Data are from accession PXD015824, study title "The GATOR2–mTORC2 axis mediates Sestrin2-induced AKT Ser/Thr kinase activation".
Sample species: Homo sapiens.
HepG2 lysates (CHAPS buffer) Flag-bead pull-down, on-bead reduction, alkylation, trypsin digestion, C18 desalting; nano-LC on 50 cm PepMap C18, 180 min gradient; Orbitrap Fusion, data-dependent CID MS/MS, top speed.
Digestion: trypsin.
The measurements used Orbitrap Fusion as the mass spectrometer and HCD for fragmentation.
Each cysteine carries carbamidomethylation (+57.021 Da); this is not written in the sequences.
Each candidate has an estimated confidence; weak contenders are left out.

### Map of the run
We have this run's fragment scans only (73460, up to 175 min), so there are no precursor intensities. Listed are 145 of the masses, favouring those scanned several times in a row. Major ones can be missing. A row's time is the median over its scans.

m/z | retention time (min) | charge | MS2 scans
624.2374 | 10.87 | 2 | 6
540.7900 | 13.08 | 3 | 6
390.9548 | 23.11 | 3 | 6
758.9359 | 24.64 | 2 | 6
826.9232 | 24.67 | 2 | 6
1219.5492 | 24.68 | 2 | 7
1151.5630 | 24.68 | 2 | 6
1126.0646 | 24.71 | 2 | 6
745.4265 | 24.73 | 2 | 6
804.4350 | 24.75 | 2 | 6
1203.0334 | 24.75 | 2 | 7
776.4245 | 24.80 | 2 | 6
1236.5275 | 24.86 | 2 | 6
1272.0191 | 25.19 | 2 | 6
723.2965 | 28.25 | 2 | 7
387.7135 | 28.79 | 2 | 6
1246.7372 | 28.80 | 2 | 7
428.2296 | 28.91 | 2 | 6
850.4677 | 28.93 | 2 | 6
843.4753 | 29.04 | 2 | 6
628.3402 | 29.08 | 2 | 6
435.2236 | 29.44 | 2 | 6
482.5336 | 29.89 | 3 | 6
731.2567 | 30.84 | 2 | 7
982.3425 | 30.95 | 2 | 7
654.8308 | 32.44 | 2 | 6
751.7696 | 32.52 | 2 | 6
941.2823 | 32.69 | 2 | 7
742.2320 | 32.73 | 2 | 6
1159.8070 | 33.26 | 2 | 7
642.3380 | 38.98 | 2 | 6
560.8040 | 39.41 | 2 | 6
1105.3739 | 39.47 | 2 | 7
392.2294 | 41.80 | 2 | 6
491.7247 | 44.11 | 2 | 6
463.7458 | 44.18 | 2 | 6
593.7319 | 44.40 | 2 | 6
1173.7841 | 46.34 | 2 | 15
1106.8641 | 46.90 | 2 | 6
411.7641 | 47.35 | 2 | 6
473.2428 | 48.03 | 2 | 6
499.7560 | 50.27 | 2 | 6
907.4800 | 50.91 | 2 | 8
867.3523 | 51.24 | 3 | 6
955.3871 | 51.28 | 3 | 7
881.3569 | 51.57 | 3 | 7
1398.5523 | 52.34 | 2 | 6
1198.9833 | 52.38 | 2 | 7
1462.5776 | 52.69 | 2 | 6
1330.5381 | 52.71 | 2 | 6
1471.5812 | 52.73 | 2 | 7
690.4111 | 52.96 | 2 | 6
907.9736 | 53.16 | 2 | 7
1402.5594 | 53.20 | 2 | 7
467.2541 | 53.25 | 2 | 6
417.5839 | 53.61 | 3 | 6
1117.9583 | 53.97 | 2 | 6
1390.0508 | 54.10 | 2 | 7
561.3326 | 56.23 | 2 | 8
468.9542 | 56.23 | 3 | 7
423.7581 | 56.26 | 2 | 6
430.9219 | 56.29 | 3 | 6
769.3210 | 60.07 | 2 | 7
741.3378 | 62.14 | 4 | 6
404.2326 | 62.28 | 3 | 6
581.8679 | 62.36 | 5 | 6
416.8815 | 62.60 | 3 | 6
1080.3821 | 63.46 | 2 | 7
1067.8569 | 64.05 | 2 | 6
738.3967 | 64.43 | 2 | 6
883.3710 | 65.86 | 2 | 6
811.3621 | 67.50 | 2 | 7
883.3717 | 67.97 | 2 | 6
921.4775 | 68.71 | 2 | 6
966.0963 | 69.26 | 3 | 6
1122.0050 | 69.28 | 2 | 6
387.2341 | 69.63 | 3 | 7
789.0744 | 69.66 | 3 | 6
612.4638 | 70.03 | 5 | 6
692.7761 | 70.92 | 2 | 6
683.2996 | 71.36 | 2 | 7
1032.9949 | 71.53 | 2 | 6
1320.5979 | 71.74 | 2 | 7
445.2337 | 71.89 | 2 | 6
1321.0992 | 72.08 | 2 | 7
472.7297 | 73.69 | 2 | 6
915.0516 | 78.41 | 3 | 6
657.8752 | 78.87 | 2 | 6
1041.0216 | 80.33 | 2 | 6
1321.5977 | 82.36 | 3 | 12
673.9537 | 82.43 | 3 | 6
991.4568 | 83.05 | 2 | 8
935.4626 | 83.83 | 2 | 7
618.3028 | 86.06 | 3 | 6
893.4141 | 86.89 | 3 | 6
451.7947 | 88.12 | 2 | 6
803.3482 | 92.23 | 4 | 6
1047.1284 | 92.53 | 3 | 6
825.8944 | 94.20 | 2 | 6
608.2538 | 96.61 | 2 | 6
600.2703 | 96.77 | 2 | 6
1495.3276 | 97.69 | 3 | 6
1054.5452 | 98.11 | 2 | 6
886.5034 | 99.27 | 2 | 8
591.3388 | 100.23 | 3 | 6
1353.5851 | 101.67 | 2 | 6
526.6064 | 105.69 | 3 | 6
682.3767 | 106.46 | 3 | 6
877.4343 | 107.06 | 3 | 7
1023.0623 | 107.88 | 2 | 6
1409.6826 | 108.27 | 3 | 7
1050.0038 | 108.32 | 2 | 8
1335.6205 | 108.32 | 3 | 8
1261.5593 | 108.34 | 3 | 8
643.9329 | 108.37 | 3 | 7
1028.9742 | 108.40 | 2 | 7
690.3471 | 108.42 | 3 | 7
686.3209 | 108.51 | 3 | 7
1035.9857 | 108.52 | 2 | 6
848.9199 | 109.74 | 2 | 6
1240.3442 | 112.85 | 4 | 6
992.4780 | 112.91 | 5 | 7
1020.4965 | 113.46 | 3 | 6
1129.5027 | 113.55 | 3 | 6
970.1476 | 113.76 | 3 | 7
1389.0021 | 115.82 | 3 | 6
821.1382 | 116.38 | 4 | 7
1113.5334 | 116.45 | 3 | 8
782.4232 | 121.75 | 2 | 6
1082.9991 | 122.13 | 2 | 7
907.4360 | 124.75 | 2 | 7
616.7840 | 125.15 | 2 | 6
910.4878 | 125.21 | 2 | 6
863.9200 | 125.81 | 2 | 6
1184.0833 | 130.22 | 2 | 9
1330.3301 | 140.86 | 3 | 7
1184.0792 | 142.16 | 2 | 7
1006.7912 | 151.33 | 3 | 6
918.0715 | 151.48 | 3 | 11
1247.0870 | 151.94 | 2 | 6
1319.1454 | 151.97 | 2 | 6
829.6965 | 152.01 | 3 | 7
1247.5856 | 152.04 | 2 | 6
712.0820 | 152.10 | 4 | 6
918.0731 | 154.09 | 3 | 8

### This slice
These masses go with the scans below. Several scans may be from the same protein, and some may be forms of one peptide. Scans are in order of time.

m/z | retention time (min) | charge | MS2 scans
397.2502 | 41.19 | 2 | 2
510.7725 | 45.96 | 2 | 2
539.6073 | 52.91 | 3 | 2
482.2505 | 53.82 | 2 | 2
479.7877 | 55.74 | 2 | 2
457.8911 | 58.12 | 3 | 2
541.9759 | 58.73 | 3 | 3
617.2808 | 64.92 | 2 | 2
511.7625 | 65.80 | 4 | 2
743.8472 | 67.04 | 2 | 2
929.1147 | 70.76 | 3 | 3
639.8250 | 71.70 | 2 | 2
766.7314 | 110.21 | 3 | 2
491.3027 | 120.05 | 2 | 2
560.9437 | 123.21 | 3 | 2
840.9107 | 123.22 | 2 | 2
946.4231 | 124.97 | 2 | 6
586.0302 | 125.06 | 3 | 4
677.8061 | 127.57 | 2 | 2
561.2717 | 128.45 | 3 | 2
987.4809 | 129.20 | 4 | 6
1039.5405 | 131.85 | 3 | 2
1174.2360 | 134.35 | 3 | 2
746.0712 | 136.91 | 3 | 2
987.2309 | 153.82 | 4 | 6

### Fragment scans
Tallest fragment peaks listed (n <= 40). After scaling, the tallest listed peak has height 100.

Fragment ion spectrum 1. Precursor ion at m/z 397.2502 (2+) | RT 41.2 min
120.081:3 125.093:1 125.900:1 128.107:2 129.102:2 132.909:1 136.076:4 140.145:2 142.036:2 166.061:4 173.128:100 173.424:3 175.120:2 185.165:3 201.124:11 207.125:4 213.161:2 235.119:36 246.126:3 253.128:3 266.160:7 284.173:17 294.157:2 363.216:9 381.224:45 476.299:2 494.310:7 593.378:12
Suggested sequence: SIVLPHK
Confidence: confident
Marked peaks:
- y2, 284.173
- y3, 381.224
- y4, 494.310
- y5, 593.378
- b2, 201.124
- y1-H2O, 129.102
- y2-H2O, 266.160
- y3-H2O, 363.216
- y4-H2O, 476.299
- a2, 173.128
- internal-IV-CO, 185.165
- internal-PH-CO, 207.125
- internal-IV, 213.161
- internal-PH, 235.119

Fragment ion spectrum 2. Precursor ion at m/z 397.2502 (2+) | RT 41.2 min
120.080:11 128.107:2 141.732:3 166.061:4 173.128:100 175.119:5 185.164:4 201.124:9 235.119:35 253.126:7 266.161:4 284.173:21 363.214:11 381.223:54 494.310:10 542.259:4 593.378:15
The same precursor as scan 1 and at about the same time. Shared peaks include scan 1's b2, y2, y3, y4 and y5.
Suggested sequence: SIVLPHK
Confidence: confident
Marked peaks:
- y2, 284.173
- y3, 381.223
- y4, 494.310
- y5, 593.378
- b2, 201.124
- y2-H2O, 266.161
- y3-H2O, 363.214
- a2, 173.128
- internal-PH, 235.119

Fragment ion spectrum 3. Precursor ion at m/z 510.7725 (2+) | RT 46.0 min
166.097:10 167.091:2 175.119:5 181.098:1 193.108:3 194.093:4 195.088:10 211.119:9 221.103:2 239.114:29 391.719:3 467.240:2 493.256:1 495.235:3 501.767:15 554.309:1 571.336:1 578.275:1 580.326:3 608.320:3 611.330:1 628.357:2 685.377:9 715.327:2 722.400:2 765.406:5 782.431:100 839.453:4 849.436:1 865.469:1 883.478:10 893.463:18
Suggested sequence: HTPGGPWIR
Confidence: confident
Marked peaks:
- y1, 175.119
- y4, 571.336
- y5, 628.357
- y6, 685.377
- y7, 782.431
- y7 2+, 391.719
- y8, 883.478
- b2, 239.114
- y4-NH3, 554.309
- y5-NH3, 611.330
- y7-NH3, 765.406
- y8-H2O, 865.469
- b2-H2O, 221.103
- b7-H2O, 715.327
- a2, 211.119
- p-H2O 2+, 501.767
- internal-PGGPW, 495.235
- internal-PGGPWI, 608.320

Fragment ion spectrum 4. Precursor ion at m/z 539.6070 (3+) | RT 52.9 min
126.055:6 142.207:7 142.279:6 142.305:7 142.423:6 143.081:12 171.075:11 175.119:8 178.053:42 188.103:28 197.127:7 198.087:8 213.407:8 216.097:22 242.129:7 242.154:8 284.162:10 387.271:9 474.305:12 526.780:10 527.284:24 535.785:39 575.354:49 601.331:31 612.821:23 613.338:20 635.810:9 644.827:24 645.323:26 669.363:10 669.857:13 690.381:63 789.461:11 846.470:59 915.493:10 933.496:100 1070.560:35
Suggested sequence: unassigned

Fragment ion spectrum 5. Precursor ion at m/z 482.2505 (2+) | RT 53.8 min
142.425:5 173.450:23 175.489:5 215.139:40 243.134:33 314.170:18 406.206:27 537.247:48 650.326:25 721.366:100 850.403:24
Suggested sequence: LEAEMSKR
Confidence: fairly confident
Marked peaks:
- y5, 650.326
- y6, 721.366
- y7, 850.403
- b2, 243.134
- b3, 314.170
- a2, 215.139

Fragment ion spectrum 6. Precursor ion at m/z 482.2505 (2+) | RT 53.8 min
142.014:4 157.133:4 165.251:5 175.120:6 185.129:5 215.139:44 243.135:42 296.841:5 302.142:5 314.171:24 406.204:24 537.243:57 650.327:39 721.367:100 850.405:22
Same precursor as scan 5 and at about the same time. Recurring here: that scan's b2, b3, y5, y6 and y7.
Suggested sequence: LEAEMSKR
Confidence: confident
Marked peaks:
- y1, 175.120
- y5, 650.327
- y6, 721.367
- y7, 850.405
- b2, 243.135
- b3, 314.171
- a2, 215.139

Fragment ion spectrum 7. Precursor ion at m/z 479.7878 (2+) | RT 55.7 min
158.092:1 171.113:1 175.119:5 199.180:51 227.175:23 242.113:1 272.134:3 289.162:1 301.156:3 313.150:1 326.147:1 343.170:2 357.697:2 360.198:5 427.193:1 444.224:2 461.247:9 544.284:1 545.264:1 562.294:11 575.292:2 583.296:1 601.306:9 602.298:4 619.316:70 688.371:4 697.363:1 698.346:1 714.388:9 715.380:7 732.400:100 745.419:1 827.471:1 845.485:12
Suggested sequence: LLLGTTANR
Confidence: confident
Marked peaks:
- y1, 175.119
- y2, 289.162
- y3, 360.198
- y4, 461.247
- y5, 562.294
- y6, 619.316
- y7, 732.400
- y8, 845.485
- b2, 227.175
- y1-NH3, 158.092
- y2-NH3, 272.134
- y3-NH3, 343.170
- y4-NH3, 444.224
- y5-H2O, 544.284
- y5-NH3, 545.264
- y6-H2O, 601.306
- y6-H2O 2+, 301.156
- y7-H2O, 714.388
- y7-NH3, 715.380
- y7-H2O 2+, 357.697
- y8-H2O, 827.471
- a2, 199.180
- internal-LG, 171.113

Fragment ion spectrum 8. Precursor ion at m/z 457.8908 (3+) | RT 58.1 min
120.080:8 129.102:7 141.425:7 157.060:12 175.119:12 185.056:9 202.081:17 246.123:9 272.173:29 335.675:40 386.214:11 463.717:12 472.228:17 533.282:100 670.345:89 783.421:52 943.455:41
Suggested sequence: SNNLCLHFNPR
Confidence: confident
Marked peaks:
- y1, 175.119
- y2, 272.173
- y3, 386.214
- y4, 533.282
- y5, 670.345
- y5 2+, 335.675
- y6, 783.421
- y7, 943.455
- y7 2+, 472.228
- b2, 202.081
- y7-NH3 2+, 463.717
- b2-NH3, 185.056
- imm F, 120.080

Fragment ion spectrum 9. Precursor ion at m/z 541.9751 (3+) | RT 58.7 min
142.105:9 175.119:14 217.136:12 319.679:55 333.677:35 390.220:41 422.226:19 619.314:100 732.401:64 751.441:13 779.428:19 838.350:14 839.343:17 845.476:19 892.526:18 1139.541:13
Compared with scan 7, this peptide measures about 665.34 Da heavier. Shared peaks include scan 7's y1, y6, y7 and y8. Shifted by that mass: that scan's b2 to 892.526 (b7 here).
Suggested sequence: QRHPFLLLGTTANR
Confidence: fairly confident
Marked peaks:
- y1, 175.119
- y6, 619.314
- y7, 732.401
- y8, 845.476
- b3, 422.226
- b5 2+, 333.677
- b6, 779.428
- b6 2+, 390.220
- b7, 892.526

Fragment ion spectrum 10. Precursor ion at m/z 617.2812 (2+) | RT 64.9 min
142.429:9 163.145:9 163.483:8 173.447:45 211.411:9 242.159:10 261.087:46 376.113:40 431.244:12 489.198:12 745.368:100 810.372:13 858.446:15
Suggested sequence: MEDLDQSPLVS
Confidence: doubtful
Marked peaks:
- y7, 745.368
- y8, 858.446
- b2, 261.087
- b3, 376.113
- b4, 489.198

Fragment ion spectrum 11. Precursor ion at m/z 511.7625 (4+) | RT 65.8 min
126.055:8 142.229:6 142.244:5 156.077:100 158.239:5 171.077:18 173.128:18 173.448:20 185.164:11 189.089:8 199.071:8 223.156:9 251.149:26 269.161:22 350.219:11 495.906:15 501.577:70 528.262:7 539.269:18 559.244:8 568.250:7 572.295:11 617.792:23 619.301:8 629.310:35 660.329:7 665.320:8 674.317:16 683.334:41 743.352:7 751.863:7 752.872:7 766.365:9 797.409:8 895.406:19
Suggested sequence: ESIVLHGATLQEHTCVLH
Confidence: confident
Marked peaks:
- y1, 156.077
- y2, 269.161
- y4, 528.262
- y5, 629.310
- y6, 766.365
- y7, 895.406
- y10 2+, 619.301
- y12 2+, 683.334
- y13 2+, 751.863
- y13 3+, 501.577
- y14 3+, 539.269
- y15 3+, 572.295
- y2-H2O, 251.149
- y3-H2O, 350.219
- y13-NH3 2+, 743.352
- b2-H2O, 199.071
- a2, 189.089

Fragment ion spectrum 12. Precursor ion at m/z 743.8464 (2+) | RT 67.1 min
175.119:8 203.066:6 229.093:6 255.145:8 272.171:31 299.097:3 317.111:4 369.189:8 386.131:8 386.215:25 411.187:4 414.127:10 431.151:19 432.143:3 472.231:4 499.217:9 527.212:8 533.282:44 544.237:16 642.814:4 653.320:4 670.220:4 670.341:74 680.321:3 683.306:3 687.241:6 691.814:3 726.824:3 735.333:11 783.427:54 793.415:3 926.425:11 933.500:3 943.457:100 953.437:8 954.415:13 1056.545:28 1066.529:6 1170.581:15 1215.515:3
Against scan 8, the neutral mass is about 115.03 Da heavier. Shared peaks include scan 8's y1, y2, y3, y4, y5, y6, y7 and y7 2+. Moved by the same mass: scan 8's b2 to 317.111 (b3 here).
Suggested sequence: DSNNLCLHFNPR
Confidence: confident
Marked peaks:
- y1, 175.119
- y2, 272.171
- y3, 386.215
- y4, 533.282
- y5, 670.341
- y6, 783.427
- y7, 943.457
- y7 2+, 472.231
- y8, 1056.545
- y9, 1170.581
- y10 2+, 642.814
- b2, 203.066
- b3, 317.111
- b4, 431.151
- b5, 544.237
- b8, 954.415
- b10, 1215.515
- y2-NH3, 255.145
- y3-NH3, 369.189
- y5-NH3, 653.320
- y7-NH3, 926.425
- b3-H2O, 299.097
- b4-NH3, 414.127
- b5-NH3, 527.212
- b6-NH3, 687.241
- p-NH3 2+, 735.333
- internal-NN, 229.093

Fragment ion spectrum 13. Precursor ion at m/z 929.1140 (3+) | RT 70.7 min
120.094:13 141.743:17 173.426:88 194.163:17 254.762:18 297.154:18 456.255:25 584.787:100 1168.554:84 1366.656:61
Suggested sequence: YEEDVKIHNHTHIWGSYWKEGR via the M+1 peak
Confidence: tentative
Marked peaks:
- y9, 1168.554
- y9 2+, 584.787
- b11, 1366.656

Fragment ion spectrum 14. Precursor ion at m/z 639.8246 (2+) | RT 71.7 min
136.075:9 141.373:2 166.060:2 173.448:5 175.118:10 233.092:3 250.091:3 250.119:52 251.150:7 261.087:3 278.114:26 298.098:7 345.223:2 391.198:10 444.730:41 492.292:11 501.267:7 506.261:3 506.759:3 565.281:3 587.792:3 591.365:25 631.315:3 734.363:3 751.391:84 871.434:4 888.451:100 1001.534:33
Suggested sequence: no peptide assigned

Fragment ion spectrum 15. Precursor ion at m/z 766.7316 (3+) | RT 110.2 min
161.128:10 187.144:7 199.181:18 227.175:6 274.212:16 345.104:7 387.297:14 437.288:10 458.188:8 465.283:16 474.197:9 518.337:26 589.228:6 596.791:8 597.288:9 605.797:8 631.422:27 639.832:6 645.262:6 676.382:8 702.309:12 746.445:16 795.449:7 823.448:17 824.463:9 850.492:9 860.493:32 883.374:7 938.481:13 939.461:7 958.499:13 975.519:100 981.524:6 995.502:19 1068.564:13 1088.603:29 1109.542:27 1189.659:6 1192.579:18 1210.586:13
Suggested sequence: unidentified

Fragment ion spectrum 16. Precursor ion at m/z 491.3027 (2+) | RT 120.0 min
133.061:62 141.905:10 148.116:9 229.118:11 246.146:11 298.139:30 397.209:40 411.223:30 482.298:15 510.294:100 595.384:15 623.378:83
Suggested sequence: IPAEVLILN
Confidence: confident
Marked peaks:
- y1, 133.061
- y2, 246.146
- b4, 411.223
- b5, 510.294
- b6, 623.378
- y2-NH3, 229.118
- a6, 595.384
- p-H2O 2+, 482.298
- internal-PAE, 298.139
- internal-PAEV, 397.209

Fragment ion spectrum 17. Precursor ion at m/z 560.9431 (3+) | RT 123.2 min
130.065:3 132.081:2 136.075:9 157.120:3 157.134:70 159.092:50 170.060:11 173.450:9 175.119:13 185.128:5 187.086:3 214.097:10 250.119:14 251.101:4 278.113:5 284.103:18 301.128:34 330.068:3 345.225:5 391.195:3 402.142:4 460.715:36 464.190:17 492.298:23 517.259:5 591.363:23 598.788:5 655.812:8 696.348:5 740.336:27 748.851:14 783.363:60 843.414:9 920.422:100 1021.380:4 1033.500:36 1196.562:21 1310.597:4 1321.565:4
Suggested sequence: AIWNYIHCMFGIR
Confidence: confident
Marked peaks:
- y1, 175.119
- y3, 345.225
- y4, 492.298
- y6, 783.363
- y7, 920.422
- y7 2+, 460.715
- y8, 1033.500
- y8 2+, 517.259
- y9, 1196.562
- y9 2+, 598.788
- y10, 1310.597
- y10 2+, 655.812
- y11 2+, 748.851
- b2, 185.128
- y11-NH3 2+, 740.336
- a2, 157.134
- internal-NY-CO, 250.119
- internal-NY, 278.113
- internal-WN, 301.128
- internal-NYI, 391.195
- internal-WNY, 464.190
- imm Y, 136.075
- imm W, 159.092

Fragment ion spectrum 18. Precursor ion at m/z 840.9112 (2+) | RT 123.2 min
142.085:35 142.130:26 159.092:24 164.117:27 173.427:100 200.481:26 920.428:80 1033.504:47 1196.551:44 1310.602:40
Same neutral mass as scan 17, in a different charge state and at about the same time. The peaks in common include that scan's y7, y8, y9 and y10.
Suggested sequence: AIWNYIHCMFGIR
Confidence: fairly confident
Marked peaks:
- y7, 920.428
- y8, 1033.504
- y9, 1196.551
- y10, 1310.602
- imm W, 159.092

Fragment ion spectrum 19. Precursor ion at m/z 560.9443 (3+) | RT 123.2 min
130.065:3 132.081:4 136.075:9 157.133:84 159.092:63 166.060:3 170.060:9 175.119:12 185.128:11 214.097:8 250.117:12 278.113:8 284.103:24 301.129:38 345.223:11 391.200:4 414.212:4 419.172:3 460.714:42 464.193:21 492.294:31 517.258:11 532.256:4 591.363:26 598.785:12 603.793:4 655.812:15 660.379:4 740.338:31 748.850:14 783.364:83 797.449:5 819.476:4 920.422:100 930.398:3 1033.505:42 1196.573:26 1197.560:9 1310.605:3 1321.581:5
Same neutral mass as scan 18, at another charge and at about the same time. Shared peaks include scan 18's y7, y8, y9 and y10.
Suggested sequence: AIWNYIHCMFGIR
Confidence: confident
Marked peaks:
- y1, 175.119
- y3, 345.223
- y4, 492.294
- y6, 783.364
- y7, 920.422
- y7 2+, 460.714
- y8, 1033.505
- y8 2+, 517.258
- y9, 1196.573
- y9 2+, 598.785
- y10, 1310.605
- y10 2+, 655.812
- y11 2+, 748.850
- b2, 185.128
- y11-NH3 2+, 740.338
- a2, 157.133
- internal-NY-CO, 250.117
- internal-NY, 278.113
- internal-WN, 301.129
- internal-NYI, 391.200
- internal-IWN, 414.212
- internal-WNY, 464.193
- imm Y, 136.075
- imm W, 159.092

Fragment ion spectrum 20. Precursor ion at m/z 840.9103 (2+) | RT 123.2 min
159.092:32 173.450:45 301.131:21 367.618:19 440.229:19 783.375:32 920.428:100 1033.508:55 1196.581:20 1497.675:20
The same neutral mass as scan 17, at another charge and at about the same time. The peaks in common include scan 17's y6, y7, y8 and y9.
Suggested sequence: AIWNYIHCMFGIR
Confidence: fairly confident
Marked peaks:
- y6, 783.375
- y7, 920.428
- y8, 1033.508
- y9, 1196.581
- internal-WN, 301.131
- imm W, 159.092

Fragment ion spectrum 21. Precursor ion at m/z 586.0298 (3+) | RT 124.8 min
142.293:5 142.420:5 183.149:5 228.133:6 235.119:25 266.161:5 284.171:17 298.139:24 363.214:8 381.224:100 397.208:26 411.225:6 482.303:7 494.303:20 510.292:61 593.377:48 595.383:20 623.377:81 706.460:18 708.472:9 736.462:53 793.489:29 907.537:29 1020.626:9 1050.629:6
Compared with scan 16, this peptide measures about 774.48 Da heavier. The peaks in common include scan 16's b4, b5 and b6. Shifted by that mass: that scan's y1 to 907.537 (y8 here), y2 to 1020.626 (y9 here).
Suggested sequence: IPAEVLILNSIVLPHK
Confidence: confident
Marked peaks:
- y2, 284.171
- y3, 381.224
- y4, 494.303
- y5, 593.377
- y6, 706.460
- y7, 793.489
- y8, 907.537
- y9, 1020.626
- b4, 411.225
- b5, 510.292
- b6, 623.377
- b7, 736.462
- b10, 1050.629
- y2-H2O, 266.161
- y3-H2O, 363.214
- a2, 183.149
- a6, 595.383
- internal-LN, 228.133
- internal-PH, 235.119
- internal-PAE, 298.139
- internal-PAEV, 397.208

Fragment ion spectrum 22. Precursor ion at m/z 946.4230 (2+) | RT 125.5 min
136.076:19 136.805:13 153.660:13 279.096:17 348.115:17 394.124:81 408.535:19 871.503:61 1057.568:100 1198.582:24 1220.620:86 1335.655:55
Suggested sequence: YDDYDYGEVNQLLER
Confidence: fairly confident
Other candidates: YDDYDYGEINQLLDR [doubtful]
Marked peaks for the leading candidate:
- y7, 871.503
- y9, 1057.568
- y10, 1220.620
- y11, 1335.655
- b2, 279.096
- b3, 394.124
- imm Y, 136.076

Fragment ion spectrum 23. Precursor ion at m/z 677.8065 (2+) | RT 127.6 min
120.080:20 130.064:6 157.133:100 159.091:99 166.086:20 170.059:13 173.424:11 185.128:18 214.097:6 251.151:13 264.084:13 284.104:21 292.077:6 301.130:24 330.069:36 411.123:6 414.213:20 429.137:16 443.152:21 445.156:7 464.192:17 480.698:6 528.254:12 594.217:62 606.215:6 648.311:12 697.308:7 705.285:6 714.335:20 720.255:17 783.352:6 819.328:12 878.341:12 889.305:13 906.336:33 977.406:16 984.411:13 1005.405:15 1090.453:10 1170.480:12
Relative to scan 17, this peptide measures about 326.21 Da lighter. The peaks in common include scan 17's b2. Moved by the same mass: scan 17's y4 to 166.086 (y1 here), y7 to 594.217 (y4 here).
Suggested sequence: AIWNYIHCMF
Confidence: confident
Marked peaks:
- y1, 166.086
- y4, 594.217
- y7, 984.411
- y8, 1170.480
- b2, 185.128
- b5, 648.311
- a2, 157.133
- internal-IH, 251.151
- internal-CM-CO, 264.084
- internal-CM, 292.077
- internal-WN, 301.130
- internal-IWN, 414.213
- internal-HCM, 429.137
- internal-WNY, 464.192
- internal-NYIH, 528.254
- imm F, 120.080
- imm W, 159.091

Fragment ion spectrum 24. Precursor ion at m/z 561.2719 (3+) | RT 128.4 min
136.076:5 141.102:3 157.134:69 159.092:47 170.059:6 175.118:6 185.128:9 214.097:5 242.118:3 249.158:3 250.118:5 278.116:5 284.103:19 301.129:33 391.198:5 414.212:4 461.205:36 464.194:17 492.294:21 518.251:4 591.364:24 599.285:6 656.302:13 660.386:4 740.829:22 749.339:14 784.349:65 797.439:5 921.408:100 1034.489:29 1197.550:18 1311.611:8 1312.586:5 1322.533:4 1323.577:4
Suggested sequence: not identified

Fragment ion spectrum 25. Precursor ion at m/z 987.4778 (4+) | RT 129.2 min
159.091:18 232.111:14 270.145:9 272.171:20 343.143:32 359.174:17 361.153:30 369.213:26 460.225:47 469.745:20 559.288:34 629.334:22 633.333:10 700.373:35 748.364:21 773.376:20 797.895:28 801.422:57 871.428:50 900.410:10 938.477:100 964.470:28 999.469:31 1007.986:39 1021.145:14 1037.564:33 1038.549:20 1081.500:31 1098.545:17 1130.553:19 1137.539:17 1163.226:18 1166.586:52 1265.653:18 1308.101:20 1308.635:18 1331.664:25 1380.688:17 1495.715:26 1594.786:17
Suggested sequence: VTCVVVDISKDDPEVQFSWFVDDVEVHTAQTQPR via the M+1 peak
Confidence: tentative
Other candidates: VTCVVVDISKDDPEVQ[+0.9840]FSWFVDDVEVHTAQTQPR [tentative]
Marked peaks for the leading candidate:
- y2, 272.171
- y5, 629.334
- y6, 700.373
- y7, 801.422
- y8, 938.477
- y8 2+, 469.745
- y9, 1037.564
- y10, 1166.586
- y11, 1265.653
- y11 2+, 633.333
- y12, 1380.688
- y13, 1495.715
- y13 2+, 748.364
- y14, 1594.786
- y14 2+, 797.895
- y15 2+, 871.428
- y16 2+, 964.470
- y17 2+, 1007.986
- b3, 361.153
- b4, 460.225
- b5, 559.288
- b7, 773.376
- b12, 1331.664
- y17-NH3 2+, 999.469
- b3-H2O, 343.143
- internal-CVV, 359.174
- imm W, 159.091

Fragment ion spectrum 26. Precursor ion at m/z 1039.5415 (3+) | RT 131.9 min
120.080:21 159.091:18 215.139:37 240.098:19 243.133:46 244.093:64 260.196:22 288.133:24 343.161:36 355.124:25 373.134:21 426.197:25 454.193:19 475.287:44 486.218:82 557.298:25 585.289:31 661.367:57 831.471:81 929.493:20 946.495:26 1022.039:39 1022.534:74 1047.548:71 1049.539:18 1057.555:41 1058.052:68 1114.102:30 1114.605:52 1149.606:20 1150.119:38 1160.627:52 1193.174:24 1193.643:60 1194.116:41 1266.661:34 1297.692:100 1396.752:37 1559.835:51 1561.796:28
Suggested sequence: LEQDVFSALAGQGQIYVHLTDGIWSQIK
Confidence: confident
Marked peaks:
- y2, 260.196
- y4, 475.287
- y5, 661.367
- y7, 831.471
- y8, 946.495
- y9, 1047.548
- y10, 1160.627
- y11, 1297.692
- y12, 1396.752
- y13, 1559.835
- y16 2+, 929.493
- y18 2+, 1022.039
- y19 2+, 1057.555
- y20 2+, 1114.102
- y21 2+, 1149.606
- y23 2+, 1266.661
- b2, 243.133
- b4, 486.218
- b5, 585.289
- a2, 215.139
- internal-QD, 244.093
- internal-QDV, 343.161
- internal-EQD-H2O, 355.124
- internal-EQD, 373.134
- imm F, 120.080
- imm W, 159.091
- y18 2+ isotope, 1022.534
- y19 2+ isotope, 1058.052
- y20 2+ isotope, 1114.605

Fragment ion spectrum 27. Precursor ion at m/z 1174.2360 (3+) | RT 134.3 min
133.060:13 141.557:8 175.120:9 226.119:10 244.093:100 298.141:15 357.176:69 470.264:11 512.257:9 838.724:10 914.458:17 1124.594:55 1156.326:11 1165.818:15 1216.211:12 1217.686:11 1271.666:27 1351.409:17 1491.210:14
Suggested sequence: DQILAGSPEAFFVLNADVCSDFPLSAMLEAHR
Confidence: fairly confident
Marked peaks:
- y1, 175.120
- y4, 512.257
- y8, 914.458
- y10, 1124.594
- y11, 1271.666
- b2, 244.093
- b3, 357.176
- b4, 470.264
- internal-PEA, 298.141

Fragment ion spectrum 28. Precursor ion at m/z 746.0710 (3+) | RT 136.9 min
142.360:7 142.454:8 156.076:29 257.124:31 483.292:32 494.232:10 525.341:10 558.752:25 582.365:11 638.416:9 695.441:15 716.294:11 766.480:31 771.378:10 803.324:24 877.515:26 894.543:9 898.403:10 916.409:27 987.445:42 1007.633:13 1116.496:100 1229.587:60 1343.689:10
Suggested sequence: unassigned

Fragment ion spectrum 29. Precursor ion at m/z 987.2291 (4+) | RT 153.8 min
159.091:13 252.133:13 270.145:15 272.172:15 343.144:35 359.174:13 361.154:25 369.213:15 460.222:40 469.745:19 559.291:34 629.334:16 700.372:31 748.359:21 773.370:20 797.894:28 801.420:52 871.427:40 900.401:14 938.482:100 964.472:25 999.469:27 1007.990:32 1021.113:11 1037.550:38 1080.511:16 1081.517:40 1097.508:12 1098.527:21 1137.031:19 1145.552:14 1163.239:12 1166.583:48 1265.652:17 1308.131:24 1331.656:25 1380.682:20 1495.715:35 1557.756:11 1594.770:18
Suggested sequence: VTCVVVDISKDDPEVQFSWFVDDVEVHTAQTQPR
Confidence: confident
Marked peaks:
- y2, 272.172
- y5, 629.334
- y6, 700.372
- y7, 801.420
- y8, 938.482
- y8 2+, 469.745
- y9, 1037.550
- y10, 1166.583
- y11, 1265.652
- y12, 1380.682
- y13, 1495.715
- y13 2+, 748.359
- y14, 1594.770
- y14 2+, 797.894
- y15 2+, 871.427
- y16 2+, 964.472
- y17 2+, 1007.990
- y18 2+, 1081.517
- y19 2+, 1145.552
- y22 2+, 1308.131
- b3, 361.154
- b4, 460.222
- b5, 559.291
- b12, 1331.656
- b14, 1557.756
- y17-NH3 2+, 999.469
- y19-NH3 2+, 1137.031
- b3-H2O, 343.144
- internal-CVV, 359.174
- imm W, 159.091

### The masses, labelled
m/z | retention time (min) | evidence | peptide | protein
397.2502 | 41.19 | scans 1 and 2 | SIVLPHK | GMPPA
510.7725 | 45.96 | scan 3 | HTPGGPWIR | GMPPA
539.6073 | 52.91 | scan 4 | unknown | -
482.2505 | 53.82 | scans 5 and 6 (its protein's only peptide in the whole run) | LEAEMSKR | KIF7 (rests on one peptide)
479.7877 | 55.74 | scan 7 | LLLGTTANR | GMPPA
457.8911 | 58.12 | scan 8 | SNNLCLHFNPR | LGALS1
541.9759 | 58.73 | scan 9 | QRHPFLLLGTTANR | GMPPA
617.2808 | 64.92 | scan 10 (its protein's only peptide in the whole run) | MEDLDQSPLVS (only a guess) | RTN4, if the peptide is right (rests on one peptide)
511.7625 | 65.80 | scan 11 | ESIVLHGATLQEHTCVLH | GMPPA
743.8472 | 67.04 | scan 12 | DSNNLCLHFNPR | LGALS1
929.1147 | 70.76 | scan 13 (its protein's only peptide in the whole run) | YEEDVKIHNHTHIWGSYWKEGR via the M+1 peak (only a guess) | SLU7, if the peptide is right (rests on one peptide)
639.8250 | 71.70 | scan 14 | unknown | -
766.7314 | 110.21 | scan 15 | unknown | -
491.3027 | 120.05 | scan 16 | IPAEVLILN | GMPPA
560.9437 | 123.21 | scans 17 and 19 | AIWNYIHCMFGIR | SESN1
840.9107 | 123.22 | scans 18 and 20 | AIWNYIHCMFGIR | SESN1
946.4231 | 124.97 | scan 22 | YDDYDYGEVNQLLER | SESN2 (or a close relative)
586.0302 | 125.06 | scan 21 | IPAEVLILNSIVLPHK | GMPPA
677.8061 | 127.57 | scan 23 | AIWNYIHCMF | SESN1
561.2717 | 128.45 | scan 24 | unknown | -
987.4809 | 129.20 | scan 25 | VTCVVVDISKDDPEVQFSWFVDDVEVHTAQTQPR via the M+1 peak (uncertain) | -
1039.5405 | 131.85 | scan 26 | LEQDVFSALAGQGQIYVHLTDGIWSQIK | GMPPA
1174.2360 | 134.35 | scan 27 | DQILAGSPEAFFVLNADVCSDFPLSAMLEAHR | GMPPA
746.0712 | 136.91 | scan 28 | unknown | -
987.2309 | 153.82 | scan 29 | VTCVVVDISKDDPEVQFSWFVDDVEVHTAQTQPR | -

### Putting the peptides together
- Scans 1, 2, 3, 7, 9, 11, 16, 21, 26 and 27: 9 peptides of Mannose-1-phosphate guanylyltransferase regulatory subunit alpha (GMPPA, Q96IJ6). These scans cover residues 100-131, 133-146, 222-249, 276-284, 321-338 and 393-408 of its 420 residues.
- Scans 8 and 12: 2 peptides of Galectin-1 (LGALS1, P09382). These scans cover residues 38-49 of its 135 residues.
- Scans 17, 18, 19, 20 and 23: 2 peptides of Sestrin-1 (SESN1, Q9Y6P5). These scans cover residues 404-416 of its 492 residues.